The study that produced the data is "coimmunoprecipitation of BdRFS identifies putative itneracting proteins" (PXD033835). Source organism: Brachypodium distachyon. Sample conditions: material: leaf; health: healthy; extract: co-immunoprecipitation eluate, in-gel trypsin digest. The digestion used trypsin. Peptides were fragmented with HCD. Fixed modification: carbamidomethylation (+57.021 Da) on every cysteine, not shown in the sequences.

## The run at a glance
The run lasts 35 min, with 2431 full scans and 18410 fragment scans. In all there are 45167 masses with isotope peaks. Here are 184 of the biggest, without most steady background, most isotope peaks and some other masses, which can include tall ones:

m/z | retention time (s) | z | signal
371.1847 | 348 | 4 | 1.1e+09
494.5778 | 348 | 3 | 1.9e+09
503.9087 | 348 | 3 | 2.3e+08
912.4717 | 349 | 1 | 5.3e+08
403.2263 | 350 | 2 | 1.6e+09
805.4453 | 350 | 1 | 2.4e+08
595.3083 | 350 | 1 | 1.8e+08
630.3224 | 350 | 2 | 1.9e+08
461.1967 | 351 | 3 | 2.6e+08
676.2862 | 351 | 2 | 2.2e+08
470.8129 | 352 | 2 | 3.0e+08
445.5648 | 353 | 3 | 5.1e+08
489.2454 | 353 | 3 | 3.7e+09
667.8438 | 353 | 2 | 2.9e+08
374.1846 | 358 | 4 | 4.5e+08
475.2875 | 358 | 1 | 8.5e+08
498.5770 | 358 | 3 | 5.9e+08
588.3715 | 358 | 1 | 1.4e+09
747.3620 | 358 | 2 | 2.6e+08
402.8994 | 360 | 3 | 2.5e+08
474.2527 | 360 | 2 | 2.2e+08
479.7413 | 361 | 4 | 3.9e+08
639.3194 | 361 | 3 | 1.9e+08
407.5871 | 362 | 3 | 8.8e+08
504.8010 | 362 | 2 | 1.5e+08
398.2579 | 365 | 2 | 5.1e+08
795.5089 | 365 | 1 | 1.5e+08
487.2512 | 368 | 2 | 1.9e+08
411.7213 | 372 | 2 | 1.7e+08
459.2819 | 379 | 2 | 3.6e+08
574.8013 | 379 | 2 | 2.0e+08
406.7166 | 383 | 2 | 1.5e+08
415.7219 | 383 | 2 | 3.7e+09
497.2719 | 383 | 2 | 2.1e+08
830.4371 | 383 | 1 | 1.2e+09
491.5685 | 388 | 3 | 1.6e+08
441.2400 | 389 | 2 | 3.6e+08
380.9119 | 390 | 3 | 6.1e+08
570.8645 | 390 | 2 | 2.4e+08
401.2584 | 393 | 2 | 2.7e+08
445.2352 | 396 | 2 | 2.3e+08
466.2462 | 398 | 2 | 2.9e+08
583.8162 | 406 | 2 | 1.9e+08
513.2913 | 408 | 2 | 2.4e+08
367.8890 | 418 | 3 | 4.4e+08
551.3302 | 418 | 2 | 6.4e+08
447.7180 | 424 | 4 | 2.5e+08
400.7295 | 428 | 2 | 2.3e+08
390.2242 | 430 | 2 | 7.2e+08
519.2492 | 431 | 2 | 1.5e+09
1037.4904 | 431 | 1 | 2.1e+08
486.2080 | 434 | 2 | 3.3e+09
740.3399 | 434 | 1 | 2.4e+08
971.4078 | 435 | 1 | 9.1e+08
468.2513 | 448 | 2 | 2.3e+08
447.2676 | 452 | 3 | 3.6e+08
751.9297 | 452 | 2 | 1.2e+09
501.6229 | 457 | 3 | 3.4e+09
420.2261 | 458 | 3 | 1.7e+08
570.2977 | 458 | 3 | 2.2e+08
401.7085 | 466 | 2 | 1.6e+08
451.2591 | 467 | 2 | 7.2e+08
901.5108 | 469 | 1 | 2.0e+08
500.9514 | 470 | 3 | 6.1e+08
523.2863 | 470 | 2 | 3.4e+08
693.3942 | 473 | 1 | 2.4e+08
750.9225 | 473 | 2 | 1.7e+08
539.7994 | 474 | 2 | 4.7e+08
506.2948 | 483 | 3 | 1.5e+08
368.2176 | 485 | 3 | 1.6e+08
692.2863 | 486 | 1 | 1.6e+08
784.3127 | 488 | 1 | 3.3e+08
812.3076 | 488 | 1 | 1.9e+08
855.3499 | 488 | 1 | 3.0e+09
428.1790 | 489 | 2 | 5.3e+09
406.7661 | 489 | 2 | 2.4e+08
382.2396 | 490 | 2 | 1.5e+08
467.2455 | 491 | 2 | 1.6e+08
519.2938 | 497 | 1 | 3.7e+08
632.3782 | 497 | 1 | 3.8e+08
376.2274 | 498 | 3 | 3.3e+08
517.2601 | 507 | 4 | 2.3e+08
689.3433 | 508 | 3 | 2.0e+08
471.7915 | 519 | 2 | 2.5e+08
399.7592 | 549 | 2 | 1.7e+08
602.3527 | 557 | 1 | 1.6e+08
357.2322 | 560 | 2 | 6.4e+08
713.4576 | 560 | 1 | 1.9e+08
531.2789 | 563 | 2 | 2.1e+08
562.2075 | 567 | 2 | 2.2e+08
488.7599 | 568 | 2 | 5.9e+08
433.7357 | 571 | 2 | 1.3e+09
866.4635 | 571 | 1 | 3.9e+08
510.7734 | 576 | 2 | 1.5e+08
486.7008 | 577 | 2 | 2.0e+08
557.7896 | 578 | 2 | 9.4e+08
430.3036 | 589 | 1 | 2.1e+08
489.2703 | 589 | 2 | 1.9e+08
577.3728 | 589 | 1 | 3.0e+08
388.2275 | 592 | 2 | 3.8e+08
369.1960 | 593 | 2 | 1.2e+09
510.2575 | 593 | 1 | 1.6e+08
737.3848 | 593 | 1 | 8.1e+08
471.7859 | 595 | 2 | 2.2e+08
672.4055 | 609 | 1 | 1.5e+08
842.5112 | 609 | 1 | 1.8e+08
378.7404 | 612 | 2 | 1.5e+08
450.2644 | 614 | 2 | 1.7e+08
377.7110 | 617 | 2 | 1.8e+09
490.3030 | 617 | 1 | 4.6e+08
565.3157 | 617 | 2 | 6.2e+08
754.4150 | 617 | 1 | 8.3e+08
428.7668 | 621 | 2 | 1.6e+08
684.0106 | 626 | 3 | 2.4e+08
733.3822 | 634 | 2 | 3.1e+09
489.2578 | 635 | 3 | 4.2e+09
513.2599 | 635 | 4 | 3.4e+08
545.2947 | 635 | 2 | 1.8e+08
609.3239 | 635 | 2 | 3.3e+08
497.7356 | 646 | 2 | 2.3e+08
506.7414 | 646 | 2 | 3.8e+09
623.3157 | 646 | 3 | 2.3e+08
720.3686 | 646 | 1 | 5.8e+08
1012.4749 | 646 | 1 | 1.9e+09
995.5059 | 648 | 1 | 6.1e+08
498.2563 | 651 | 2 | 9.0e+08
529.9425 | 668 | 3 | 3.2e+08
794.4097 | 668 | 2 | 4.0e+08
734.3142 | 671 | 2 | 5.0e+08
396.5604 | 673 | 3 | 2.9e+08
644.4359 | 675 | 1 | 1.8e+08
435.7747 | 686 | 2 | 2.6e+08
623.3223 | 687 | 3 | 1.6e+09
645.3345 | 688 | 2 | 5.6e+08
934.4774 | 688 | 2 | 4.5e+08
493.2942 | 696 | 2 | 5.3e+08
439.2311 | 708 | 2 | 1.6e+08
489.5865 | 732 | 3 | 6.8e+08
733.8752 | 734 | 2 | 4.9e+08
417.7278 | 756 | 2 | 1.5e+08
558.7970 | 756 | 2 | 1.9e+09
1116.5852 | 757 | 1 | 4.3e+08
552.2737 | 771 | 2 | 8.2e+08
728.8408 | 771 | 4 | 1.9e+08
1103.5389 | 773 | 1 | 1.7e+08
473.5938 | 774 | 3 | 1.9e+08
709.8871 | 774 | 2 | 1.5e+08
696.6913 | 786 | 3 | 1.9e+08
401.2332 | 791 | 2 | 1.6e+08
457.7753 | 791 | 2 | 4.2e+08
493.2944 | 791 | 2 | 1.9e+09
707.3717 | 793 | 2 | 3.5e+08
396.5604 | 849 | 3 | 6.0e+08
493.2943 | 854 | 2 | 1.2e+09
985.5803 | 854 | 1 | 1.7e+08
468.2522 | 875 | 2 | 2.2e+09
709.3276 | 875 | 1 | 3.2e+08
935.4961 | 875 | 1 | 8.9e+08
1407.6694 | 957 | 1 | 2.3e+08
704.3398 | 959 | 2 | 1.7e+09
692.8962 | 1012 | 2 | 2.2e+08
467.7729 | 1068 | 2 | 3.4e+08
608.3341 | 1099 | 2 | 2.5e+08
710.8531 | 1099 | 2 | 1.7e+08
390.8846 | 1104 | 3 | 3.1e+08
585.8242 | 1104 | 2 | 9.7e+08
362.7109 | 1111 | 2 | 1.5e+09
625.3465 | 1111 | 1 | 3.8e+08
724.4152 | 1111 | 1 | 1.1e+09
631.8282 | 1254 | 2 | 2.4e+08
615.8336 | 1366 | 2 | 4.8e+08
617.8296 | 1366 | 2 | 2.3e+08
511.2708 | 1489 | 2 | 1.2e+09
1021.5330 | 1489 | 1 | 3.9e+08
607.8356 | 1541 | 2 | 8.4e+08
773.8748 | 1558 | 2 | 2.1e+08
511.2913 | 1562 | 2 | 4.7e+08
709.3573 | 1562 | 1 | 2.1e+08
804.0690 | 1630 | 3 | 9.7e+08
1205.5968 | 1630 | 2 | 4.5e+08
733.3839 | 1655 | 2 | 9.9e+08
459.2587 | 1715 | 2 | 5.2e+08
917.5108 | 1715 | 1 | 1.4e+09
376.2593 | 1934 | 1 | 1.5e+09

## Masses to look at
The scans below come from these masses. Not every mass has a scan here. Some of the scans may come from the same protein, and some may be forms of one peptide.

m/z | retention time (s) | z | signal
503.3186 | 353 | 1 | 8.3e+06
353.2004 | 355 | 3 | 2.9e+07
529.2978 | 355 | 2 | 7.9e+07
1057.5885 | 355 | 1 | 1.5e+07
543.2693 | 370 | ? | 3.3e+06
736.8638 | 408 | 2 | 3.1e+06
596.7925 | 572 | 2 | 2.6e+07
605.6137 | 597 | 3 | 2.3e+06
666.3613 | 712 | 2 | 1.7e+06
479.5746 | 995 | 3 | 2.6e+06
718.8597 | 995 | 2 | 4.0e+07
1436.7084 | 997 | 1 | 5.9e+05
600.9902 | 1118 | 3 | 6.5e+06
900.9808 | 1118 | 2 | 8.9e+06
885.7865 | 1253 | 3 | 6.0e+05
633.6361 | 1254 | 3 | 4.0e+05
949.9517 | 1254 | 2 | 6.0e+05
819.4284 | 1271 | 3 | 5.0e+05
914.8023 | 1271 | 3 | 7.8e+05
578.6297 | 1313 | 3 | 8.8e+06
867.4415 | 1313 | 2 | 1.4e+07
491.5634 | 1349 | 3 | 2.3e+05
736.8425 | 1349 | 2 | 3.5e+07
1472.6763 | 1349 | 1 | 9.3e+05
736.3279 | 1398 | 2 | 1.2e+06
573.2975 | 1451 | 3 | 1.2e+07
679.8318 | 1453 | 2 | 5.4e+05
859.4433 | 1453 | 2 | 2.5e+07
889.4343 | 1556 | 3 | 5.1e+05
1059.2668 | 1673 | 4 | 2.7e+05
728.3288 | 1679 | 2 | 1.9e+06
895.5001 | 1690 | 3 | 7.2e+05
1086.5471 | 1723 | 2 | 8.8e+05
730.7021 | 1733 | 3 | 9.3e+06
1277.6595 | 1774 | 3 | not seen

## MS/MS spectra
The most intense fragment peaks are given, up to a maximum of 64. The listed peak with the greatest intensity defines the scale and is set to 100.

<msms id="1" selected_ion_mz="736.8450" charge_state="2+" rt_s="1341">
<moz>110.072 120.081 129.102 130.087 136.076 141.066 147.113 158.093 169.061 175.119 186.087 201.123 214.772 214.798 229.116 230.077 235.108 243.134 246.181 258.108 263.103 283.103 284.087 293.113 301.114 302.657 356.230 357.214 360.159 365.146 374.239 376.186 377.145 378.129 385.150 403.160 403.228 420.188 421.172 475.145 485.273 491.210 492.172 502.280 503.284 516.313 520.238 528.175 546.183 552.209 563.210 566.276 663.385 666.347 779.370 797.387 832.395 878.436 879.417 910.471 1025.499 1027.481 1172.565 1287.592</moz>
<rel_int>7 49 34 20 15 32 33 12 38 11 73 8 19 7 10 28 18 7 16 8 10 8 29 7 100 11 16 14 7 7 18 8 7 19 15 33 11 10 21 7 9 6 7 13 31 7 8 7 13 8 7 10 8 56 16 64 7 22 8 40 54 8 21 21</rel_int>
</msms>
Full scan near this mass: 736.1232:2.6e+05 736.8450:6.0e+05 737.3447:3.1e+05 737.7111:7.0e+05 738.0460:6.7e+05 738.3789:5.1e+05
Explained peaks:
y1 +K: 147.113
y2 +V: 246.181
y3 +Q: 374.239
y4 +E: 503.284
y5 +Y: 666.347
y6 +M: 797.387
y7 +L: 910.471
y8 +D: 1025.499
y9 +F: 1172.565
y10 +D: 1287.592
b2 +AN: 186.087
b3 +D: 301.114
b5 +FD: 563.210
y1-H2O: 129.102
y1-NH3: 130.087
y3-H2O: 356.230
y3-NH3: 357.214
y4-H2O: 485.273
y6-H2O: 779.370
b2-NH3: 169.061
b3-H2O: 283.103
b3-NH3: 284.087
b5-NH3: 546.183
a2: 158.093
DL-CO internal: 201.123
DL internal: 229.116
ND internal: 230.077
DF-CO internal: 235.108
EQ internal: 258.108
DF internal: 263.103
YE internal: 293.113
DLM internal: 360.159
FDL internal: 376.186
NDF internal: 377.145
DFD internal: 378.129
YEQ-H2O internal: 403.160
YEQ internal: 421.172
DFDL internal: 491.210
NDFD internal: 492.172
YEQV internal: 520.238
MYEQ internal: 552.209
imm(F): 120.081
imm(Y): 136.076
Top hit: ANDFDLMYEQVK
Confidence in the match: 99%
Other candidates: none close
Protein: Phosphoribulokinase (LOC100837995, I1ICV8)

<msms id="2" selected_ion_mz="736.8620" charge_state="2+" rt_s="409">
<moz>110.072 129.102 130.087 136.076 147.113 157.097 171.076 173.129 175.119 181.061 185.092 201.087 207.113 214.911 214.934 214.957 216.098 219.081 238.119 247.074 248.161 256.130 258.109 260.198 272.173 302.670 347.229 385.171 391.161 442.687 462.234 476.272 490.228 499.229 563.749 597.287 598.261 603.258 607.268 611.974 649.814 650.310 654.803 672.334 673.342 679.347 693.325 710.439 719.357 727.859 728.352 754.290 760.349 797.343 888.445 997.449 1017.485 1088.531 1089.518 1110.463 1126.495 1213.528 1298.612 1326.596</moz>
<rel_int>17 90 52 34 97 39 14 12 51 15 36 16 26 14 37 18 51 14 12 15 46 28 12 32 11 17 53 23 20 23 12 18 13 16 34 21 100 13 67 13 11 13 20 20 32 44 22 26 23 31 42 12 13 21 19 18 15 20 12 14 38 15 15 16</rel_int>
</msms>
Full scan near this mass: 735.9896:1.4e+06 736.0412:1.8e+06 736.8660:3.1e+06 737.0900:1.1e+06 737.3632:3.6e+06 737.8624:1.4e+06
Explained peaks:
y1 +K: 147.113
y2 +I: 260.198
y3 +S: 347.229
y4 +E: 476.272
y12^2: 679.347
b2 +DM: 247.074
b5 +AER: 603.258
b7 +GH: 797.343
b8^2 +S: 442.687
b9 +L: 997.449
b9^2: 499.229
b10 +E: 1126.495
b10^2: 563.749
b11 +S: 1213.528
b11^2: 607.268
y1-H2O: 129.102
y1-NH3: 130.087
b9-H2O^2: 490.228
b11-H2O^2: 598.261
b12-H2O^2: 654.803
a2: 219.081
parent-H2O^2: 727.859
parent-NH3^2: 728.352
AE internal: 201.087
imm(H): 110.072
Top hit: DMAERGHSLESIK
Confidence in the match: 99%
Other candidates: none close
Protein: Phosphoribulokinase (LOC100837995, I1ICV8)
Likely co-fragmented peptide: SPAEAEKYYGETK (2+), giving b2 185.092, y2 248.161, b3 256.130, b4 385.171, y5 597.287, y6 760.349, y7 888.445, y8 1017.485, y9 1088.531

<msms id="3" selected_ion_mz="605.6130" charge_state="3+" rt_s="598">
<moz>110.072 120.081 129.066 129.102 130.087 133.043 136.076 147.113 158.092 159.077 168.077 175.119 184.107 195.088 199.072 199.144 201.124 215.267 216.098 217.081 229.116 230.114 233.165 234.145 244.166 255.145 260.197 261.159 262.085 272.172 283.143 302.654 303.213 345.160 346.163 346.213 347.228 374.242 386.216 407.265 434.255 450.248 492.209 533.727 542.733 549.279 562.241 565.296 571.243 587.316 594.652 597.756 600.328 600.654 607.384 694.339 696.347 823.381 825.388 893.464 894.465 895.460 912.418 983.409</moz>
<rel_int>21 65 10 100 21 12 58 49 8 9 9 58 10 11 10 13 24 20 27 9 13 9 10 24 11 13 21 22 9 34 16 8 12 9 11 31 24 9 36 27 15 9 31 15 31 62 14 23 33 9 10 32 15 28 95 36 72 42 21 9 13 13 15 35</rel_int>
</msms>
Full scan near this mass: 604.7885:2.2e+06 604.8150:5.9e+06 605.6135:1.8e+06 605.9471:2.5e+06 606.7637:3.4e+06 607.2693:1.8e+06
Explained peaks:
y1 +R: 175.119
y2 +P: 272.172
y3 +N: 386.216
y4 +Y: 549.279
y5 +F: 696.347
y6 +E: 825.388
y7 +S: 912.418
b2 +VE: 229.116
y1-NH3: 158.092
y2-NH3: 255.145
a2: 201.124
imm(F): 120.081
imm(Y): 136.076
Top hit: VEKGTN(deam)GTDSEFYNPR
Confidence in the match: 85%
Other candidates: other - 15%
Protein: PsbP C-terminal domain-containing protein (LOC100843794, I1I8E7)

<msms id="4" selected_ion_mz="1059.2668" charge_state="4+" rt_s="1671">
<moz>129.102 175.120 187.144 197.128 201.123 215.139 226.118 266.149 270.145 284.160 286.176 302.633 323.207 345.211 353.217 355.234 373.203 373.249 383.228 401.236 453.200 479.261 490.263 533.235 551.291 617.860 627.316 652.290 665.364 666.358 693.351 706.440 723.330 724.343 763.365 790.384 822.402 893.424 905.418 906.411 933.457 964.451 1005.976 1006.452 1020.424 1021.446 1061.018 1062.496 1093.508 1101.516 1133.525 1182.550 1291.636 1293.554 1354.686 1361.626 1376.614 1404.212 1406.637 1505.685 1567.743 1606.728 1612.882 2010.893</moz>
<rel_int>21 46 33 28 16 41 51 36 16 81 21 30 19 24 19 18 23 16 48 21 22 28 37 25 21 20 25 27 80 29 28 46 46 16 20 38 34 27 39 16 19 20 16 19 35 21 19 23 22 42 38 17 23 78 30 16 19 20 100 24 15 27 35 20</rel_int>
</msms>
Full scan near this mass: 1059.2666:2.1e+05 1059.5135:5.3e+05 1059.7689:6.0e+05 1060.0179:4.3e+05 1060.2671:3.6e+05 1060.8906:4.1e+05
Explained peaks:
y1 +R: 175.120
y4 +SLD: 490.263
y5 +H: 627.316
y6 +Y: 790.384
y7 +D: 905.418
y8 +D: 1020.424
y9 +L: 1133.525
y10 +C: 1293.554
y11 +I: 1406.637
y12 +V: 1505.685
y13 +T: 1606.728
y17: 2010.893
y17^2: 1005.976
y18^2 +I: 1062.496
b2 +LT: 215.139
b4 +SV: 401.236
b10: 933.457
b2-H2O: 197.128
b3-H2O: 284.160
b4-H2O: 383.228
a2: 187.144
IS internal: 201.123
PPK internal: 323.207
PPKGGN internal: 551.291
Top hit: LTSVFGGAAEPPKGGNPDSNTLISDTTTVICLDDYHSLDR
Confidence in the match: 90%
Other candidates: none close
Protein: Phosphoribulokinase (LOC100837995, I1ICV8)

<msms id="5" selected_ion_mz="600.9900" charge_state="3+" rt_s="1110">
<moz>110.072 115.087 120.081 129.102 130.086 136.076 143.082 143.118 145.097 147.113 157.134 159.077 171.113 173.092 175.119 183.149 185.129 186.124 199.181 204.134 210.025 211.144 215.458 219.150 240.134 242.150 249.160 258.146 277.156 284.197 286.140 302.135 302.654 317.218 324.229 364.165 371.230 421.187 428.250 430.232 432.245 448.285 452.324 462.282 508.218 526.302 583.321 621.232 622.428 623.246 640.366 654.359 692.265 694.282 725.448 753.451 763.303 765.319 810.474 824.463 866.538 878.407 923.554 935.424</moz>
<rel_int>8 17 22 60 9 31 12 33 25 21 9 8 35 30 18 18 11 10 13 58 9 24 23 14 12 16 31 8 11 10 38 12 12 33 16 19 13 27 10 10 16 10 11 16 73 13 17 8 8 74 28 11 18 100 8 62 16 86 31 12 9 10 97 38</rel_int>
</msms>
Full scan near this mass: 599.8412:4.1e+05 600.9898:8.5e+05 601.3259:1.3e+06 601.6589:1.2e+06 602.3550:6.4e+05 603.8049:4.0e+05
Explained peaks:
y1 +K: 147.113
y2 +G: 204.134
y3 +C: 364.165
y4 +G: 421.187
y5 +S: 508.218
y6 +D: 623.246
y7 +A: 694.282
y8 +A: 765.319
y9 +L: 878.407
y10 +G: 935.424
b2 +TA: 173.092
b3 +E: 302.135
b4 +K: 430.232
b6 +PI: 640.366
b7 +I: 753.451
b8 +I: 866.538
b9 +G: 923.554
b9^2: 462.282
y1-H2O: 129.102
y1-NH3: 130.086
y2-H2O: 186.124
a2: 145.097
AA-CO internal: 115.087
AA internal: 143.082
IG-CO internal: 143.118
LA-CO internal: 157.134
IG internal: 171.113
PI-CO internal: 183.149
LA internal: 185.129
PI internal: 211.144
EK-H2O internal: 240.134
GLA internal: 242.150
EK internal: 258.146
IIG internal: 284.197
PII internal: 324.229
KPII internal: 452.324
Top hit: TAEKPIIIGLAADSGCGK
Confidence in the match: 99%
Other candidates: none close
Protein: Phosphoribulokinase (LOC100837995, I1ICV8)

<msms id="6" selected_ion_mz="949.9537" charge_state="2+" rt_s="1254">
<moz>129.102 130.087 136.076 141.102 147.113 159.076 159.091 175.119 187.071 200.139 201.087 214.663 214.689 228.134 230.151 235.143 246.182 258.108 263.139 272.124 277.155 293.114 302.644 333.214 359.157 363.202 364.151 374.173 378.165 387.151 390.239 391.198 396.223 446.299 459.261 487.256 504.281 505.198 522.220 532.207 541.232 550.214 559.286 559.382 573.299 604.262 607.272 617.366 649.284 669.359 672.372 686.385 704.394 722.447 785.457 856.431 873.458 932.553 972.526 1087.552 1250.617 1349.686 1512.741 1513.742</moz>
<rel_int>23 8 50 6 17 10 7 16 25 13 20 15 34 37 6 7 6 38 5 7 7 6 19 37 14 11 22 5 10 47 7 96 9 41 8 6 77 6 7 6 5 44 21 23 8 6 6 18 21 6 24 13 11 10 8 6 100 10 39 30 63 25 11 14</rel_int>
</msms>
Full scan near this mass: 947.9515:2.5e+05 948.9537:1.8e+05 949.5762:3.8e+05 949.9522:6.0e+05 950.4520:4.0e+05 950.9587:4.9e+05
Explained peaks:
y1 +R: 175.119
y7: 873.458
y8 +V: 972.526
y9 +D: 1087.552
y10 +Y: 1250.617
y11 +V: 1349.686
y12 +Y: 1512.741
b2 +DA: 187.071
b3 +A: 258.108
b4 +E: 387.151
b5 +Y: 550.214
b6 +V: 649.284
y7-NH3: 856.431
b5-H2O: 532.207
a2: 159.076
a4: 359.157
a5: 522.220
AE internal: 201.087
YV-CO internal: 235.143
YV internal: 263.139
AAE internal: 272.124
EY internal: 293.114
AEY internal: 364.151
VYD internal: 378.165
YVYD internal: 541.232
imm(Y): 136.076
imm(W): 159.091
y12+i: 1513.742
Top hit: DAAEYVYDVPGTWKER
Confidence in the match: 99%
Other candidates: none close
Protein: PsbP C-terminal domain-containing protein (LOC100843794, I1I8E7)

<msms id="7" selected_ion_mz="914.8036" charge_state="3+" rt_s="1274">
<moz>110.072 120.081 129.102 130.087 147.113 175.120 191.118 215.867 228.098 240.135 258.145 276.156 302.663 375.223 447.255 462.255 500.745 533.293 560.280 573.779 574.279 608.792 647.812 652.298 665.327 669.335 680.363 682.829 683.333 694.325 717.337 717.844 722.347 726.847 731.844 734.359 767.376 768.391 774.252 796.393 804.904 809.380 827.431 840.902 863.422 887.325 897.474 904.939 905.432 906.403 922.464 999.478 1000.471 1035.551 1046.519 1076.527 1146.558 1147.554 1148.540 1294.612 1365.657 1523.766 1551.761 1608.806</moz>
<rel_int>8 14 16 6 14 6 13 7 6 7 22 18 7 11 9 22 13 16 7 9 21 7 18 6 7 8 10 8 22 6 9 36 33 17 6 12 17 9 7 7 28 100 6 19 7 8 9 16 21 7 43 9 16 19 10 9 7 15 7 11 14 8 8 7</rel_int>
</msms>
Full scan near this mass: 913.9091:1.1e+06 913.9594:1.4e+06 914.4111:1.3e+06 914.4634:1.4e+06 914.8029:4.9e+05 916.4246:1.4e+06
Explained peaks:
y1 +R: 175.120
y18^2: 1076.527
y17-NH3^2: 999.478
b16-NH3^2: 904.939
imm(H): 110.072
imm(F): 120.081
Top hit: NKLYAHFVTAPNPEWGRDEEVLR isolated at M+1
Confidence in the match: 60%
Other candidates: other - 40%
Protein: PsbP C-terminal domain-containing protein (LOC100843794, I1I8E7), if the peptide is right

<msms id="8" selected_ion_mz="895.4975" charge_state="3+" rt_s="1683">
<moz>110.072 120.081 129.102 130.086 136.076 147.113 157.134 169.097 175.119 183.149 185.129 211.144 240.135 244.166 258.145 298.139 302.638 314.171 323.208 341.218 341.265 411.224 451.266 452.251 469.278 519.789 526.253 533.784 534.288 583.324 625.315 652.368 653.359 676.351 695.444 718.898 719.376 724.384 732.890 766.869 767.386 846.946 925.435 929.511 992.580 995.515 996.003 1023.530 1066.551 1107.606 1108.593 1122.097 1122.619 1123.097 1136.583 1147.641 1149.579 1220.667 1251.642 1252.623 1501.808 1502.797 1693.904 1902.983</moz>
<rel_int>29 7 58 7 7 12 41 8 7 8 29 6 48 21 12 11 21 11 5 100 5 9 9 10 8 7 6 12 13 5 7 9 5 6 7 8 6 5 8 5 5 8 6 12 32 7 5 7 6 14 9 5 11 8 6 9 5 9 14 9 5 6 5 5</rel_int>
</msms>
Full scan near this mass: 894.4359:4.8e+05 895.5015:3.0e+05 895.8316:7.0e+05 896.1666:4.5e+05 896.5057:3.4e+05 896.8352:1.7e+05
Explained peaks:
y1 +K: 147.113
y2 +P: 244.166
y3 +P: 341.218
y4 +Q: 469.278
y6 +LI: 695.444
y9 +PAE: 992.580
y10 +D: 1107.606
y11 +L: 1220.667
y20^2: 1122.097
b2 +AI: 185.129
b3 +E: 314.171
b8: 929.511
b9 +H: 1066.551
b9^2: 533.784
b10^2 +V: 583.324
b12^2 +T(fo)G: 676.351
b13^2 +L: 732.890
b15^2 +LD: 846.946
b18^2 +PAE: 995.515
b20^2 +LI: 1108.593
y1-H2O: 129.102
y1-NH3: 130.086
y3-H2O: 323.208
y4-H2O: 451.266
y4-NH3: 452.251
y14-H2O: 1501.808
y14-NH3: 1502.797
b10-H2O: 1147.641
b13-NH3^2: 724.384
a2: 157.134
PA internal: 169.097
PI-CO internal: 183.149
PI internal: 211.144
EK-H2O internal: 240.135
EK internal: 258.145
PAE internal: 298.139
PAEL internal: 411.224
PAELIQ internal: 652.368
imm(H): 110.072
imm(Y): 136.076
b9^2+i: 534.288
Top hit: AIEKPIYNHVT(fo)GLLDPAELIQPPK
Confidence in the match: 85%
Other candidates: other - 15%
Protein: Phosphoribulokinase (LOC100837995, I1ICV8)

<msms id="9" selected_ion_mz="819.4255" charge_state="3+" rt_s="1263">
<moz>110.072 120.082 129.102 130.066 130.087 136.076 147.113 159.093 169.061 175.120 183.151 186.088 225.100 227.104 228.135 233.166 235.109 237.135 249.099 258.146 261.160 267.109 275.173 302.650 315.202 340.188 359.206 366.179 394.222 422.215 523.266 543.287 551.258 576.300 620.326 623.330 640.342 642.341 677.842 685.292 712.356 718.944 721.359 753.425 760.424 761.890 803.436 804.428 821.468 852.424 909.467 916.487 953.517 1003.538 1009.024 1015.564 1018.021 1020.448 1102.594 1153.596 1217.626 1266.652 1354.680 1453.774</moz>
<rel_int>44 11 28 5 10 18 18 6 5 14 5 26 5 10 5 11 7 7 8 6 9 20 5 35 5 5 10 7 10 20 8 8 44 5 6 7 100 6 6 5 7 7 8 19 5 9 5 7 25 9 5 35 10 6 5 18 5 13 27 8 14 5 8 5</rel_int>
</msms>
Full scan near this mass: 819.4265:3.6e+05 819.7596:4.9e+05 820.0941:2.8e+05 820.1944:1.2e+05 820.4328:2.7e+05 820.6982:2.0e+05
Explained peaks:
y1 +R: 175.120
y3 +PS: 359.206
y5 +PS: 543.287
y6 +P: 640.342
y7 +L: 753.425
y8 +Y: 916.487
y9 +V: 1015.564
y11^2 +HS: 620.326
y17^2: 953.517
y18^2 +E: 1018.021
b2 +AN: 186.088
b4 +VH: 422.215
b5 +E: 551.258
b9: 1003.538
b10 +V: 1102.594
b11 +D: 1217.626
b12 +H: 1354.680
b12^2: 677.842
b13^2 +S: 721.359
b15^2 +VY: 852.424
y18-H2O^2: 1009.024
b2-NH3: 169.061
b13-H2O^2: 712.356
b14-H2O^2: 761.890
a4: 394.222
a5: 523.266
HS internal: 225.100
EP internal: 227.104
VH internal: 237.135
HE-H2O internal: 249.099
HE internal: 267.109
PEI internal: 340.188
VHE internal: 366.179
imm(H): 110.072
imm(Y): 136.076
Top hit: ANVHEPEILVDHSVYLPPSPSR
Confidence in the match: 99%
Other candidates: none close
Protein: Vacuolar ATP synthase subunit E (LOC100841638, A0A0Q3GCU2)

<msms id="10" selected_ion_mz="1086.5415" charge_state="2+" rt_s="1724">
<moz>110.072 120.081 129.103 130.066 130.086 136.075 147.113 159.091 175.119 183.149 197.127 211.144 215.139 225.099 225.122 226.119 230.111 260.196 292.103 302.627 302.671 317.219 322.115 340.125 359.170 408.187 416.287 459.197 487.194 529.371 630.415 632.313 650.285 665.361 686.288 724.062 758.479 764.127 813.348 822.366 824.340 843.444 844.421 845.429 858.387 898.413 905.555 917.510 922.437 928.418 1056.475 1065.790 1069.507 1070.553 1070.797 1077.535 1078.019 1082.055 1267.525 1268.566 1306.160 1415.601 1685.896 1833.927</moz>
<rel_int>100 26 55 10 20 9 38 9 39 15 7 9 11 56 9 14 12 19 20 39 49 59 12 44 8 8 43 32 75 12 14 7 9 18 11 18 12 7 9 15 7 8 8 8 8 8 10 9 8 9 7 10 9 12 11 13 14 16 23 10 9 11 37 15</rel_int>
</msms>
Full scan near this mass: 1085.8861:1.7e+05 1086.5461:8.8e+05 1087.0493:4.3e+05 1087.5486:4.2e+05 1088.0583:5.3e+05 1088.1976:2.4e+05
Explained peaks:
y1 +K: 147.113
y2 +L: 260.196
y3 +G: 317.219
y4 +V: 416.287
y5 +I: 529.371
y6 +T: 630.415
y7 +Q: 758.479
y8 +F: 905.555
y17: 1685.896
y17^2: 843.444
b2 +HS: 225.099
b3 +D: 340.125
b4 +F: 487.194
b13: 1267.525
b16^2 +FQT: 822.366
b18^2 +IV: 928.418
y1-H2O: 129.103
y1-NH3: 130.086
b3-H2O: 322.115
b8-H2O: 824.340
b16-H2O^2: 813.348
a4: 459.197
parent-H2O^2: 1077.535
parent-NH3^2: 1078.019
TI-H2O internal: 197.127
TI internal: 215.139
QT internal: 230.111
imm(H): 110.072
imm(F): 120.081
Top hit: HSDFPGSNN(-nh3)GTGLFQTIVGLK
Confidence in the match: 50%
Other candidates: HSDFPGSN(-nh3)NGTGLFQTIVGLK - 20%; other - 30%
Positional isomers that this scan does not fully resolve.
Protein: Phosphoribulokinase (LOC100837995, I1ICV8), if the peptide is right

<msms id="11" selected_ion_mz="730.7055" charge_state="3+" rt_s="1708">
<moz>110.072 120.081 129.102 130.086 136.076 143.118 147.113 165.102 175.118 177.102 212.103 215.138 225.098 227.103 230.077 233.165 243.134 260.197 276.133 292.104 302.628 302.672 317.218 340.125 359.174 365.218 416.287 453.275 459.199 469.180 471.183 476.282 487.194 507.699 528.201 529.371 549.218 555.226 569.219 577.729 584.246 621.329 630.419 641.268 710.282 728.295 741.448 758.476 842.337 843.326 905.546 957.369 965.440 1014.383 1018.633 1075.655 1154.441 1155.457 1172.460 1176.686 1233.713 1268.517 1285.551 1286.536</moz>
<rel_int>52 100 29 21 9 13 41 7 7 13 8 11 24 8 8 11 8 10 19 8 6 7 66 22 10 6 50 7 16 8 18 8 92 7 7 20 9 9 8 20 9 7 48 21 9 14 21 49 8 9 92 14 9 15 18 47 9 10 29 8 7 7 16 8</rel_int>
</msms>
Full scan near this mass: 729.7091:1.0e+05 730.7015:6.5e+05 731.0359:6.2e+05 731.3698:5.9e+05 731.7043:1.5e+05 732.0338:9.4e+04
Explained peaks:
y1 +K: 147.113
y2 +L: 260.197
y3 +G: 317.218
y4 +V: 416.287
y5 +I: 529.371
y6 +T: 630.419
y7 +Q: 758.476
y8 +F: 905.546
y8^2: 453.275
y9 +L: 1018.633
y10 +G: 1075.655
y12 +GT: 1233.713
b2 +HS: 225.098
b3 +D: 340.125
b4 +F: 487.194
b5 +P: 584.246
b6 +G: 641.268
b7 +S: 728.295
b8 +N: 842.337
b9 +N(deam): 957.369
b10 +G: 1014.383
b10^2: 507.699
b12 +TG: 1172.460
b13 +L: 1285.551
y1-H2O: 129.102
y1-NH3: 130.086
y7-NH3: 741.448
b4-H2O: 469.180
b11-H2O^2: 549.218
b12-H2O: 1154.441
b12-H2O^2: 577.729
b13-NH3: 1268.517
a4: 459.199
TI internal: 215.138
NN(deam) internal: 230.077
FQ internal: 276.133
PGSNN(deam) internal: 471.183
PGSNN(deam)G internal: 528.201
imm(H): 110.072
imm(F): 120.081
Top hit: HSDFPGSNN(deam)GTGLFQTIVGLK
Confidence in the match: 75%
Other candidates: HSDFPGSN(deam)NGTGLFQTIVGLK - 20%
Positional isomers that this scan does not fully resolve.
Protein: Phosphoribulokinase (LOC100837995, I1ICV8)

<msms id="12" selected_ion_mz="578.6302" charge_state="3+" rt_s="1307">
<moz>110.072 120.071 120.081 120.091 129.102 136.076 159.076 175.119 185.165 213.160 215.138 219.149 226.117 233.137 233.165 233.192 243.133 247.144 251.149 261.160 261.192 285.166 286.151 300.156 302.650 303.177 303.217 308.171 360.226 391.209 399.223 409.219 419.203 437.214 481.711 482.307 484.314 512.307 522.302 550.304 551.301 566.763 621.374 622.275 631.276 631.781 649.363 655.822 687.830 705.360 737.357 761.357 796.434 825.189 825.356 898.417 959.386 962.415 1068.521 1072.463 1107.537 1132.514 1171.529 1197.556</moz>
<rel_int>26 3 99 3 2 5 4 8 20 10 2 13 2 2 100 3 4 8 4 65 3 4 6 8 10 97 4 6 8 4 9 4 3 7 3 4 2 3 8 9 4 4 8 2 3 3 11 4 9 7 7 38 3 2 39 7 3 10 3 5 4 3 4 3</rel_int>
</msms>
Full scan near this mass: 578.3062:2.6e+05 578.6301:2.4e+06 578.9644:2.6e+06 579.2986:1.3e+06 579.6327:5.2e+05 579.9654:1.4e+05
Explained peaks:
y1 +R: 175.119
y2 +Q: 303.177
y6: 825.356
y7 +H: 962.415
y7^2: 481.711
y9 +GL: 1132.514
y9^2: 566.763
y11^2 +IE: 687.830
y12^2 +V: 737.357
b2 +IF: 261.160
b3 +V: 360.226
y2-H2O: 285.166
y2-NH3: 286.151
y6-CH4SO: 761.357
y7-CH4SO: 898.417
y9-CH4SO: 1068.521
y10-CH4SO: 1197.556
y10-H2O^2: 622.275
y12-CH4SO^2: 705.360
a2: 233.165
VI-CO internal: 185.165
VI internal: 213.160
IE-CO internal: 215.138
FV-CO internal: 219.149
IE internal: 243.133
FV internal: 247.144
LH internal: 251.149
IEG internal: 300.156
GLH internal: 308.171
VIEG internal: 399.223
EGLH internal: 437.214
imm(H): 110.072
imm(F): 120.081
imm(Y): 136.076
Top hit: IFVIEGLHPM(ox)YDQR
Confidence in the match: 99%
Other candidates: none close
Protein: Phosphoribulokinase (LOC100837995, I1ICV8)

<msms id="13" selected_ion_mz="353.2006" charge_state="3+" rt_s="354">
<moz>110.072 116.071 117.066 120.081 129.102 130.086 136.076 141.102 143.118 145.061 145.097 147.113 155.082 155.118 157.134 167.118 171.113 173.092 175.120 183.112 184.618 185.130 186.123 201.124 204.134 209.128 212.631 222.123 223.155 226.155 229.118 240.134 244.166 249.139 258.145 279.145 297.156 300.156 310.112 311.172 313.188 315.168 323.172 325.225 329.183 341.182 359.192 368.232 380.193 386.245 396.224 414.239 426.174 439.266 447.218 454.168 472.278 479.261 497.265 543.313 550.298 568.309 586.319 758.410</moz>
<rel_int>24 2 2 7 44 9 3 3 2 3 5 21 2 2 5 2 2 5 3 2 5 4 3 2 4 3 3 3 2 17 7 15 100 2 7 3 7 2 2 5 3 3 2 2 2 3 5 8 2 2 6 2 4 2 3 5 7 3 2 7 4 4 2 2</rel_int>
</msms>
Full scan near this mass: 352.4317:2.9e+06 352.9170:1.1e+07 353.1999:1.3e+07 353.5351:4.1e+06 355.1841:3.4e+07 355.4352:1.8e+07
Explained peaks:
y1 +K: 147.113
y2 +P: 244.166
y3 +D: 359.192
y4 +L: 472.278
y5 +A: 543.313
b2 +EK: 258.145
b3 +G: 315.168
b4 +V: 414.239
b6 +TA: 586.319
y1-H2O: 129.102
y1-NH3: 130.086
y2-H2O: 226.155
y3-H2O: 341.182
b2-H2O: 240.134
b3-H2O: 297.156
b4-H2O: 396.224
b5-H2O^2: 249.139
b6-H2O: 568.309
TA-CO internal: 145.097
TA-H2O internal: 155.082
AL-CO internal: 157.134
TA internal: 173.092
VT-H2O internal: 183.112
AL internal: 185.130
KG internal: 186.123
VT internal: 201.124
LD internal: 229.118
ALD internal: 300.156
GVTA internal: 329.183
Top hit: EKGVTALDPK
Confidence in the match: 99%
Other candidates: none close
Protein: Phosphoribulokinase (LOC100837995, I1ICV8)

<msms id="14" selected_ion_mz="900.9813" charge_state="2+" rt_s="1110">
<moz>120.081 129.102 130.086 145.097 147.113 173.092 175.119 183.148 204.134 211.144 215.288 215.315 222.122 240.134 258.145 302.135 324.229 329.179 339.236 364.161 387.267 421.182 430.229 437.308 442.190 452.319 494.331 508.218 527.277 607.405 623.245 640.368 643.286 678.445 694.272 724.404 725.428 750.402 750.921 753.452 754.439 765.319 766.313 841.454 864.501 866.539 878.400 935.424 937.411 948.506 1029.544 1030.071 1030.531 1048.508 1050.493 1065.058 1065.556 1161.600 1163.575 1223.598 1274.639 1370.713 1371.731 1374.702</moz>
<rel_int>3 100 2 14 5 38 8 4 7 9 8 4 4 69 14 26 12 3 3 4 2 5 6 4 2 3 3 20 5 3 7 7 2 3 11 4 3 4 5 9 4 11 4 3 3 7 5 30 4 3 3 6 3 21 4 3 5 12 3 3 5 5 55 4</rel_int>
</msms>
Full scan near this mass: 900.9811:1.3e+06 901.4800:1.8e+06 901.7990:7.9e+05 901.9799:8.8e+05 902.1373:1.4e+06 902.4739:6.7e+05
The same neutral mass as scan 5, in a different charge state and at about the same time. The peaks in common include scan 5's y2, y3, y4, y5, y6, y8, y9 and y10.
Explained peaks:
y1 +K: 147.113
y2 +G: 204.134
y3 +C: 364.161
y4 +G: 421.182
y5 +S: 508.218
y6 +D: 623.245
y8 +AA: 765.319
y9 +L: 878.400
y10 +G: 935.424
y11 +I: 1048.508
y12 +I: 1161.600
y14 +PI: 1371.731
b2 +TA: 173.092
b3 +E: 302.135
b4 +K: 430.229
b5 +P: 527.277
b6 +I: 640.368
b7 +I: 753.452
b8 +I: 866.539
y1-H2O: 129.102
y1-NH3: 130.086
y17-H2O^2: 841.454
a2: 145.097
PI-CO internal: 183.148
PI internal: 211.144
EK-H2O internal: 240.134
EK internal: 258.145
PII internal: 324.229
AEK internal: 329.179
KPI internal: 339.236
PIIIG internal: 494.331
Top hit: TAEKPIIIGLAADSGCGK
Confidence in the match: 99%
Other candidates: none close
Protein: Phosphoribulokinase (LOC100837995, I1ICV8)

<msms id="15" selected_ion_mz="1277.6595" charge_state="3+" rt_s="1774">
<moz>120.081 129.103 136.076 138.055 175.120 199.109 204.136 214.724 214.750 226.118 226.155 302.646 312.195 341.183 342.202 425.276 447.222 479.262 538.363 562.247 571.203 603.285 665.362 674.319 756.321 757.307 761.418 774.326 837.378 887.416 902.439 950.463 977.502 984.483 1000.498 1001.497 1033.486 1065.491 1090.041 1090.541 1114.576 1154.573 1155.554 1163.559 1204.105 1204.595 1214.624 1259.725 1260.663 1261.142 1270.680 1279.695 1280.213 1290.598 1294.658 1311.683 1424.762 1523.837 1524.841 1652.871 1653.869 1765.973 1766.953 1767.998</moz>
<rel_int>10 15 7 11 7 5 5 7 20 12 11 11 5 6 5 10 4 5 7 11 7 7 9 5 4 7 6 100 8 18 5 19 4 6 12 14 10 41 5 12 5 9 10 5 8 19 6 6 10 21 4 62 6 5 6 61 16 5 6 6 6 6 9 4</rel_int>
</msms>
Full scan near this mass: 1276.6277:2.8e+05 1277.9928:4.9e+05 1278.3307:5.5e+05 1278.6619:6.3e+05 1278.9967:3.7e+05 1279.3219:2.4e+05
Explained peaks:
y2 +GK: 204.136
y4 +NE: 447.222
y5 +D: 562.247
y7 +PD: 774.326
y8 +I: 887.416
y9 +L: 1000.498
y11 +TL: 1214.624
y12 +P: 1311.683
y13 +L: 1424.762
y14 +V: 1523.837
y15 +E: 1652.871
y16 +I: 1765.973
b2 +KP: 226.155
b3 +D: 341.183
b5 +FD: 603.285
b6 +A: 674.319
b7 +Y: 837.378
b8 +I: 950.463
b9 +D: 1065.491
b11 +PQ: 1290.598
b18^2: 1033.486
b19^2 +I: 1090.041
b20^2 +E: 1154.573
b21^2 +V: 1204.105
y1-H2O: 129.103
y7-H2O: 756.321
y7-NH3: 757.307
y12-NH3: 1294.658
PT internal: 199.109
PQ internal: 226.118
LPT internal: 312.195
VIE internal: 342.202
LPTL internal: 425.276
PTLLI internal: 538.363
PDDNE internal: 571.203
imm(F): 120.081
imm(Y): 136.076
y9+i: 1001.497
b19^2+i: 1090.541
y14+i: 1524.841
y15+i: 1653.869
Top hit: KPDFDAYIDPQKQYADAVIEVLPTLLIPDDNEGK
Confidence in the match: 99%
Other candidates: none close
Protein: Phosphoribulokinase (LOC100837995, I1ICV8)

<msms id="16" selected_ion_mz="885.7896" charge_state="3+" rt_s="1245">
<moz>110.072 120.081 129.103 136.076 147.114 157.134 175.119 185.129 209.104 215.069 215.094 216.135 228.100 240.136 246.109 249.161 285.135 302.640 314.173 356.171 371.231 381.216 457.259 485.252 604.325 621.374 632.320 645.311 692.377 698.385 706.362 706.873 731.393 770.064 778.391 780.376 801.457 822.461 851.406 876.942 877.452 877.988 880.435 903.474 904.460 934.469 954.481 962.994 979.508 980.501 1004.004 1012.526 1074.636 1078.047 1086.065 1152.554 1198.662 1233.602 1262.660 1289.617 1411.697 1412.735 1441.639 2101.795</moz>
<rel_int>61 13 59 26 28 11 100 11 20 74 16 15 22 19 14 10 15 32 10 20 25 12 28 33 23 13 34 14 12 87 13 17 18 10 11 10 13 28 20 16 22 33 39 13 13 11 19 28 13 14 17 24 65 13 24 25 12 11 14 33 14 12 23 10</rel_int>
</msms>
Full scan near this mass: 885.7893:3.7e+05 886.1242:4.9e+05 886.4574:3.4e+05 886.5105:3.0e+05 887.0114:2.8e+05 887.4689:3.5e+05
Explained peaks:
y1 +R: 175.119
y6: 801.457
y14^2: 876.942
y16^2 +TA: 962.994
y17^2 +V: 1012.526
y18^2 +F: 1086.065
y19^3 +H: 770.064
b4: 485.252
b5 +F: 632.320
b6 +V: 731.393
b8 +TA: 903.474
y16-NH3^2: 954.481
y17-NH3^2: 1004.004
a2: 249.161
a4: 457.259
a5: 604.325
AHF internal: 356.171
imm(H): 110.072
imm(F): 120.081
imm(Y): 136.076
Top hit: LYAHFVTAPNPEWGRDEEVLRR
Confidence in the match: 85%
Other candidates: other - 15%
Protein: PsbP C-terminal domain-containing protein (LOC100843794, I1I8E7)

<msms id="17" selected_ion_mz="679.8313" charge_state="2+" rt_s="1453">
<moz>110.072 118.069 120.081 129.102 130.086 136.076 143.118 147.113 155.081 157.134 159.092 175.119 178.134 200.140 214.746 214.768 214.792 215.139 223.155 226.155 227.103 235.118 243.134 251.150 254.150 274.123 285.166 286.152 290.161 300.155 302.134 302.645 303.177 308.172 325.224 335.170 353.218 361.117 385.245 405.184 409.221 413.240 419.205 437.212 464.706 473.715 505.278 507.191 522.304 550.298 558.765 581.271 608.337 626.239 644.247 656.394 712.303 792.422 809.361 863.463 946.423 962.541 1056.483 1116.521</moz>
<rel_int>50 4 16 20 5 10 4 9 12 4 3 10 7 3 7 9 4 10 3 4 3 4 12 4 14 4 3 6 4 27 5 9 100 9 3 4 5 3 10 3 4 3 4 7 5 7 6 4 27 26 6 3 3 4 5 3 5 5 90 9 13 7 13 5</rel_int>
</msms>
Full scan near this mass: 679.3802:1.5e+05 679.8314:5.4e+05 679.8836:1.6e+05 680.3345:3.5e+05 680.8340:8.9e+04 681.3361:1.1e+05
Explained peaks:
y1 +R: 175.119
y2 +Q: 303.177
y4 +YD: 581.271
y5 +M: 712.303
y6 +P: 809.361
y6^2: 405.184
y7 +H: 946.423
y7^2: 473.715
y9 +GL: 1116.521
y9^2: 558.765
b2 +IE: 243.134
b3 +G: 300.155
b4 +L: 413.240
b5 +H: 550.298
b9: 1056.483
y2-H2O: 285.166
y2-NH3: 286.152
y7-H2O^2: 464.706
a2: 215.139
a4: 385.245
a5: 522.304
LH-CO internal: 223.155
HP internal: 235.118
LH internal: 251.150
GLH internal: 308.172
EGLH internal: 437.212
PMYD internal: 507.191
imm(H): 110.072
imm(Y): 136.076
Top hit: IEGLHPMYDQR
Confidence in the match: 99%
Other candidates: none close
Protein: Phosphoribulokinase (LOC100837995, I1ICV8)

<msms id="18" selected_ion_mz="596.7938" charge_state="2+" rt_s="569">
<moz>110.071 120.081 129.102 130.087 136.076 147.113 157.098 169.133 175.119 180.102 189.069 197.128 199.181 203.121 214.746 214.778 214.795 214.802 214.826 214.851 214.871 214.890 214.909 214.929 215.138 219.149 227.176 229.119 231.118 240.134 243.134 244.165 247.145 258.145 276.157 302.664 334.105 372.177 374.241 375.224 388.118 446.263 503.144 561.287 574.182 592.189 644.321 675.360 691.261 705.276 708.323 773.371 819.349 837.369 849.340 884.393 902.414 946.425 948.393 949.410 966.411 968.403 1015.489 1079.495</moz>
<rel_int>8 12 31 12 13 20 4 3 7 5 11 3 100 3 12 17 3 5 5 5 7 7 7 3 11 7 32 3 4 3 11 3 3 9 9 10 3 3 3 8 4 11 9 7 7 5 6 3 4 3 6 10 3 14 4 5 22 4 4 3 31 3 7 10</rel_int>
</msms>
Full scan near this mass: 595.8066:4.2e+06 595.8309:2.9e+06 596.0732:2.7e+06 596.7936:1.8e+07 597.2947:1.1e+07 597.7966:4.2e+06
Explained peaks:
y1 +K: 147.113
y2 +E: 276.157
y3 +V: 375.224
y4 +A: 446.263
y5 +D: 561.287
y6 +M(ox): 708.323
y7 +E: 837.369
y8 +E: 966.411
y9 +L: 1079.495
b2 +IL: 227.176
y1-H2O: 129.102
y1-NH3: 130.087
y2-H2O: 258.145
y7-CH4SO: 773.371
y7-H2O: 819.349
y8-CH4SO: 902.414
y8-H2O: 948.393
a2: 199.181
LE-CO internal: 215.138
VE internal: 229.119
LE internal: 243.134
M(ox)DA internal: 334.105
LEE internal: 372.177
Top hit: ILEEM(ox)DAVEK
Confidence in the match: 99%
Other candidates: none close
Protein: Photosystem II repair protein PSB27-H1, chloroplastic (LOC100827920, I1H5S8)

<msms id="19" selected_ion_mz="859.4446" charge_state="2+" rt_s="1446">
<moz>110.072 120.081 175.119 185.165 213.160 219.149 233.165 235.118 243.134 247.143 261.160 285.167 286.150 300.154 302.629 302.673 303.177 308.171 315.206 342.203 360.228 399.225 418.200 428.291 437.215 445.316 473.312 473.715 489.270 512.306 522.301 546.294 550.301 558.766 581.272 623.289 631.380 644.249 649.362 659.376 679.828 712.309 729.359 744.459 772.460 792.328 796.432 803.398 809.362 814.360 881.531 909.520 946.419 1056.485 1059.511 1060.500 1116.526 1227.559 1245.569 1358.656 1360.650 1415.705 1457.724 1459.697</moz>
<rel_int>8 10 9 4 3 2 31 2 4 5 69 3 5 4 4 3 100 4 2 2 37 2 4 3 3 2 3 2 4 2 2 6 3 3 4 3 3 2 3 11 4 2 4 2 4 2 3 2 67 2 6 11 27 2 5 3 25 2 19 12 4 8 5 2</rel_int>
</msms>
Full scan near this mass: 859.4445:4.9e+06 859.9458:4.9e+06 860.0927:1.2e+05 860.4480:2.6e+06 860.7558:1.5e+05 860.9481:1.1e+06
Against scan 12, this peptide measures about 15.99 Da lighter. Recurring here: that scan's b2, b3, y1 and y2. Shifted by that mass, divided by the ion's charge: that scan's y6 to 809.362, y7 to 946.419, y7^2 to 473.715, y9 to 1116.526, y9^2 to 558.766.
Explained peaks:
y1 +R: 175.119
y2 +Q: 303.177
y3 +D: 418.200
y4 +Y: 581.272
y5 +M: 712.309
y6 +P: 809.362
y7 +H: 946.419
y7^2: 473.715
y8 +L: 1059.511
y9 +G: 1116.526
y9^2: 558.766
y10 +E: 1245.569
y10^2: 623.289
y11 +I: 1358.656
y11^2: 679.828
y12 +V: 1457.724
y12^2: 729.359
b2 +IF: 261.160
b3 +V: 360.228
b4 +I: 473.312
b6 +EG: 659.376
b7 +L: 772.460
b8 +H: 909.520
b12: 1415.705
y2-H2O: 285.167
y2-NH3: 286.150
y6-NH3: 792.328
y10-H2O: 1227.559
a2: 233.165
a4: 445.316
a6: 631.380
VI-CO internal: 185.165
VI internal: 213.160
FV-CO internal: 219.149
HP internal: 235.118
IE internal: 243.134
FV internal: 247.143
IEG internal: 300.154
GLH internal: 308.171
VIE internal: 342.203
VIEG internal: 399.225
EGLH internal: 437.215
FVIE internal: 489.270
imm(H): 110.072
imm(F): 120.081
Top hit: IFVIEGLHPMYDQR
Confidence in the match: 99%
Other candidates: none close
Protein: Phosphoribulokinase (LOC100837995, I1ICV8)

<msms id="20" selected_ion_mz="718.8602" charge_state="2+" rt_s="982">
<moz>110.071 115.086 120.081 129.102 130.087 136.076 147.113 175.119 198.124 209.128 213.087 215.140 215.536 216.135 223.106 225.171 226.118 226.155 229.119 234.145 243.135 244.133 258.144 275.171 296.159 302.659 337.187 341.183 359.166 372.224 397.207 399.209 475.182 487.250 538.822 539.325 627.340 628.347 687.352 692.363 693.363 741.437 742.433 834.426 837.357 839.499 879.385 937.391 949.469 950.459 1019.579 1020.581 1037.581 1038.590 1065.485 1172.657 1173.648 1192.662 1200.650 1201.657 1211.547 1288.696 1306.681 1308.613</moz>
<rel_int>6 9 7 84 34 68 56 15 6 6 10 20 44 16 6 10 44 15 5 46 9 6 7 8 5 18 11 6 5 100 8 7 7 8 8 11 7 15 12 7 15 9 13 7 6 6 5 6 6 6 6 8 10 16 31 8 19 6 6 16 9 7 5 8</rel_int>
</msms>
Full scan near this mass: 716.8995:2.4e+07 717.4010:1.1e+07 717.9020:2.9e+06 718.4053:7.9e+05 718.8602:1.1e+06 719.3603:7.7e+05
Against scan 15, the neutral mass is about 2394.25 Da lighter. Shared peaks include that scan's b2, b3, b8 and b9.
Explained peaks:
y1 +K: 147.113
y2 +Q: 275.171
y3 +P: 372.224
y4 +D: 487.250
y7 +AYI: 834.426
y8 +D: 949.469
y10 +DF: 1211.547
y11 +P: 1308.613
b2 +KP: 226.155
b3 +D: 341.183
b8: 950.459
b9 +D: 1065.485
y1-H2O: 129.102
y1-NH3: 130.087
y2-NH3: 258.144
b2-NH3: 209.128
PDFD internal: 475.182
imm(F): 120.081
imm(Y): 136.076
Top hit: KPDFDAYIDPQK
Confidence in the match: 99%
Other candidates: none close
Protein: Phosphoribulokinase (LOC100837995, I1ICV8)

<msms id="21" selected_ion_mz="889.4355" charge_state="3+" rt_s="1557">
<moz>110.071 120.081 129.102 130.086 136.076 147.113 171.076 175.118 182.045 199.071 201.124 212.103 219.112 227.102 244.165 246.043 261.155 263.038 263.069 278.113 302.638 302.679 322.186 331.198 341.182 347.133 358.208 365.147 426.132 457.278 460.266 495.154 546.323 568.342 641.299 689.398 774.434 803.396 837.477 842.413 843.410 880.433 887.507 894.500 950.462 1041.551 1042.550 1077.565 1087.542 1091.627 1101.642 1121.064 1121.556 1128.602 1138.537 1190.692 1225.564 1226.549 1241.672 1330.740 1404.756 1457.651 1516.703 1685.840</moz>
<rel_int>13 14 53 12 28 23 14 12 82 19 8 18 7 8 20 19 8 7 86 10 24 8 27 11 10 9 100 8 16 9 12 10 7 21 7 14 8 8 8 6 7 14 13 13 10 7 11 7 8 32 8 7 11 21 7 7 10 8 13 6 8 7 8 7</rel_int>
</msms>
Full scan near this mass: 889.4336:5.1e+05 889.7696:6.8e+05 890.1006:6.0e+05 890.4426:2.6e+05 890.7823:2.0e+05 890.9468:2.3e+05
Explained peaks:
y1 +K: 147.113
y2 +N: 261.155
y3 +P: 358.208
y5 +PI: 568.342
y8 +PTA: 837.477
y9 +G: 894.500
y11 +SF: 1128.602
y12 +I: 1241.672
y13 +Y: 1404.756
y16 +SGH: 1685.840
y21^2: 1077.565
y22^2 +S: 1121.064
b2 +DM(ox): 263.069
b3 +Y: 426.132
y1-H2O: 129.102
y1-NH3: 130.086
y3-NH3: 341.182
b2-CH4SO: 199.071
b4-H2O: 495.154
IS internal: 201.124
PN internal: 212.103
imm(H): 110.071
imm(F): 120.081
imm(Y): 136.076
Top hit: DM(ox)YSALNAVSGHYISFGPTAPIPNK
Confidence in the match: 99%
Other candidates: none close
Protein: Photosystem II repair protein PSB27-H1, chloroplastic (LOC100827920, I1H5S8)

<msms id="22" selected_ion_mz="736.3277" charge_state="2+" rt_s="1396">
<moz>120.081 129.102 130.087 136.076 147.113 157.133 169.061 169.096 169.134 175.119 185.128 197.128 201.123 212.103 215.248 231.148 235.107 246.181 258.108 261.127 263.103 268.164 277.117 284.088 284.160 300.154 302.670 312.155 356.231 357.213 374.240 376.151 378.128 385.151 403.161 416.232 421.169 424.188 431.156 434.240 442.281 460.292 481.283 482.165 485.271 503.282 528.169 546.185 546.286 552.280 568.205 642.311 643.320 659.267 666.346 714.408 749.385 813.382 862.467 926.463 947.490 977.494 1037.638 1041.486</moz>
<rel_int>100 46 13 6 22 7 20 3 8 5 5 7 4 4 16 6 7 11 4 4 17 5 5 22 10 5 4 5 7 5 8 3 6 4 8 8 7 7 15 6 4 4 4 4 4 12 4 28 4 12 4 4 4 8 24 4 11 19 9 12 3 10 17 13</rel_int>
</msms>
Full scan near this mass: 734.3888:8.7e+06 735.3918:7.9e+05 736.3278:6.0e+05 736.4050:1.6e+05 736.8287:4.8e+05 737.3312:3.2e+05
Compared with scan 1, the neutral mass is about 1.03 Da lighter. Recurring here: scan 1's y1, y2, y3, y4 and y5.
Explained peaks:
y1 +K: 147.113
y2 +V: 246.181
y3 +Q: 374.240
y4 +E: 503.282
y5 +Y: 666.346
y6 +M(ox): 813.382
y7 +L: 926.463
y8 +D: 1041.486
b2 +AN(-nh3): 169.061
b3 +D: 284.088
b4 +F: 431.156
b5 +D: 546.185
b6 +L: 659.267
y1-H2O: 129.102
y1-NH3: 130.087
y3-H2O: 356.231
y3-NH3: 357.213
y4-H2O: 485.271
y6-CH4SO: 749.385
y7-CH4SO: 862.467
y8-CH4SO: 977.494
b5-H2O: 528.169
a4: 403.161
DF-CO internal: 235.107
EQ internal: 258.108
LM(ox) internal: 261.127
DF internal: 263.103
DLM(ox) internal: 376.151
DFD internal: 378.128
YEQ internal: 421.169
LM(ox)Y internal: 424.188
M(ox)YEQ internal: 568.205
imm(F): 120.081
imm(Y): 136.076
Top hit: AN(-nh3)DFDLM(ox)YEQVK
Confidence in the match: 75%
Other candidates: other - 25%
Protein: Phosphoribulokinase (LOC100837995, I1ICV8), if the peptide is right

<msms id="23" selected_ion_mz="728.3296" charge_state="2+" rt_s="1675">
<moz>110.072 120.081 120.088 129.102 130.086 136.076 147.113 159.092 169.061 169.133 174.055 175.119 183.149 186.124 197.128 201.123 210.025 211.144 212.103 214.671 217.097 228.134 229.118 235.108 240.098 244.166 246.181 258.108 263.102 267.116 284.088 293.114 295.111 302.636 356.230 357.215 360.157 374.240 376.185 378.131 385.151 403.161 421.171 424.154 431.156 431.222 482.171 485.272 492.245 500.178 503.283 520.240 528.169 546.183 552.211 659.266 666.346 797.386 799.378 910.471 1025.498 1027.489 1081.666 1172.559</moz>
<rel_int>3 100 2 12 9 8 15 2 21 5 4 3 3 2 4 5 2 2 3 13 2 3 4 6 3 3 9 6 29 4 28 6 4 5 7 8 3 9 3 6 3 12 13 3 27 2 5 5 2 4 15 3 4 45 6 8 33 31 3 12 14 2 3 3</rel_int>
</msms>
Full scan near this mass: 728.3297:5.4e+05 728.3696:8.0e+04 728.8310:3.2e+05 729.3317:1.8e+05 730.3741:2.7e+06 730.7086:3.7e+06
Relative to scan 1, this peptide measures about 17.03 Da lighter. Recurring here: scan 1's y2, y3, y4, y5, y6, y7, y8 and y9. Shifted by that mass: that scan's b2 to 169.061, b3 to 284.088, b5 to 546.183.
Explained peaks:
y1 +K: 147.113
y2 +V: 246.181
y3 +Q: 374.240
y4 +E: 503.283
y5 +Y: 666.346
y6 +M: 797.386
y7 +L: 910.471
y8 +D: 1025.498
y9 +F: 1172.559
b2 +AN(-nh3): 169.061
b3 +D: 284.088
b4 +F: 431.156
b5 +D: 546.183
b6 +L: 659.266
y1-H2O: 129.102
y1-NH3: 130.086
y3-H2O: 356.230
y3-NH3: 357.215
y4-H2O: 485.272
b5-H2O: 528.169
a4: 403.161
DL-CO internal: 201.123
QV internal: 228.134
DL internal: 229.118
DF-CO internal: 235.108
EQ-H2O internal: 240.098
EQ internal: 258.108
DF internal: 263.102
MY-CO internal: 267.116
YE internal: 293.114
MY internal: 295.111
DLM internal: 360.157
FDL internal: 376.185
DFD internal: 378.131
YEQ internal: 421.171
MYE internal: 424.154
YEQV internal: 520.240
MYEQ internal: 552.211
imm(F): 120.081
imm(Y): 136.076
Top hit: AN(-nh3)DFDLMYEQVK
Confidence in the match: 75%
Other candidates: other - 25%
Protein: Phosphoribulokinase (LOC100837995, I1ICV8), if the peptide is right

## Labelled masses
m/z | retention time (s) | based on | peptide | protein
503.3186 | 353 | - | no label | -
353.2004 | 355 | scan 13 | EKGVTALDPK | Phosphoribulokinase (I1ICV8)
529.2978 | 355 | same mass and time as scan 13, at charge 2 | EKGVTALDPK | Phosphoribulokinase (I1ICV8)
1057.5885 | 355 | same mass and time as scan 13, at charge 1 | EKGVTALDPK | Phosphoribulokinase (I1ICV8)
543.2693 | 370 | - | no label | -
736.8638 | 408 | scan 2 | DMAERGHSLESIK | Phosphoribulokinase (I1ICV8)
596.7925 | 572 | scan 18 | ILEEM(ox)DAVEK | Photosystem II repair protein PSB27-H1, chloroplastic (I1H5S8)
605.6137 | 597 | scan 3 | VEKGTN(deam)GTDSEFYNPR | PsbP C-terminal domain-containing protein (I1I8E7)
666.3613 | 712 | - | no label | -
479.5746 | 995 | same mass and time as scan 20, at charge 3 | KPDFDAYIDPQK | Phosphoribulokinase (I1ICV8)
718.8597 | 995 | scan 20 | KPDFDAYIDPQK | Phosphoribulokinase (I1ICV8)
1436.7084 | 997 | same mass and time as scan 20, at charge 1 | KPDFDAYIDPQK | Phosphoribulokinase (I1ICV8)
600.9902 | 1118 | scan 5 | TAEKPIIIGLAADSGCGK | Phosphoribulokinase (I1ICV8)
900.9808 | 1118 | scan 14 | TAEKPIIIGLAADSGCGK | Phosphoribulokinase (I1ICV8)
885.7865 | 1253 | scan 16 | LYAHFVTAPNPEWGRDEEVLRR | PsbP C-terminal domain-containing protein (I1I8E7)
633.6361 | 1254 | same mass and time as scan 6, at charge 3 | DAAEYVYDVPGTWKER | PsbP C-terminal domain-containing protein (I1I8E7)
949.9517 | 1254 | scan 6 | DAAEYVYDVPGTWKER | PsbP C-terminal domain-containing protein (I1I8E7)
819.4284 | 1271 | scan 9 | ANVHEPEILVDHSVYLPPSPSR | Vacuolar ATP synthase subunit E (A0A0Q3GCU2)
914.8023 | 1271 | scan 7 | NKLYAHFVTAPNPEWGRDEEVLR isolated at M+1 (uncertain) | PsbP C-terminal domain-containing protein (I1I8E7), if the peptide is right
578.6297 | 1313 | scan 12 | IFVIEGLHPM(ox)YDQR | Phosphoribulokinase (I1ICV8)
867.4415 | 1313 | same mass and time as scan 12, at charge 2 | IFVIEGLHPM(ox)YDQR | Phosphoribulokinase (I1ICV8)
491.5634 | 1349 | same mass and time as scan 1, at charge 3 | ANDFDLMYEQVK | Phosphoribulokinase (I1ICV8)
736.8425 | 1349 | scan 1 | ANDFDLMYEQVK | Phosphoribulokinase (I1ICV8)
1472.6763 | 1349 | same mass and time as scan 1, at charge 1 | ANDFDLMYEQVK | Phosphoribulokinase (I1ICV8)
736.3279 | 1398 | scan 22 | AN(-nh3)DFDLM(ox)YEQVK (uncertain) | Phosphoribulokinase (I1ICV8), if the peptide is right
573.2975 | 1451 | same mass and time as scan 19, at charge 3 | IFVIEGLHPMYDQR | Phosphoribulokinase (I1ICV8)
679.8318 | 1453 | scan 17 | IEGLHPMYDQR | Phosphoribulokinase (I1ICV8)
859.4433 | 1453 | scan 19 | IFVIEGLHPMYDQR | Phosphoribulokinase (I1ICV8)
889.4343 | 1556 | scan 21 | DM(ox)YSALNAVSGHYISFGPTAPIPNK | Photosystem II repair protein PSB27-H1, chloroplastic (I1H5S8)
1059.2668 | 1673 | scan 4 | LTSVFGGAAEPPKGGNPDSNTLISDTTTVICLDDYHSLDR | Phosphoribulokinase (I1ICV8)
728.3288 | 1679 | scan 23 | AN(-nh3)DFDLMYEQVK (uncertain) | Phosphoribulokinase (I1ICV8), if the peptide is right
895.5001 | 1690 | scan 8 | AIEKPIYNHVT(fo)GLLDPAELIQPPK | Phosphoribulokinase (I1ICV8)
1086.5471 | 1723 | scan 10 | HSDFPGSNN(-nh3)GTGLFQTIVGLK (uncertain) | Phosphoribulokinase (I1ICV8), if the peptide is right
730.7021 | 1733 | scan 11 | HSDFPGSNN(deam)GTGLFQTIVGLK (site uncertain) | Phosphoribulokinase (I1ICV8)
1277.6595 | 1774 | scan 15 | KPDFDAYIDPQKQYADAVIEVLPTLLIPDDNEGK | Phosphoribulokinase (I1ICV8)

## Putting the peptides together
- Scans 1, 2, 4, 5, 8, 11, 12, 13, 14, 15, 17, 19 and 20: 11 peptides of Phosphoribulokinase (LOC100837995, I1ICV8). These scans cover residues 54-71, 78-117, 122-143, 150-187, 213-225, 232-265 and 362-382 of its 404 residues. Scans 10, 22 and 23 may belong here too.
- Scans 3, 6 and 16: 3 peptides of PsbP C-terminal domain-containing protein (LOC100843794, I1I8E7). These scans cover residues 98-113, 118-133 and 213-234 of its 248 residues. Scan 7 may belong here too.
- Scans 18 and 21: 2 peptides of Photosystem II repair protein PSB27-H1, chloroplastic (LOC100827920, I1H5S8). These scans cover residues 129-153 and 158-167 of its 173 residues.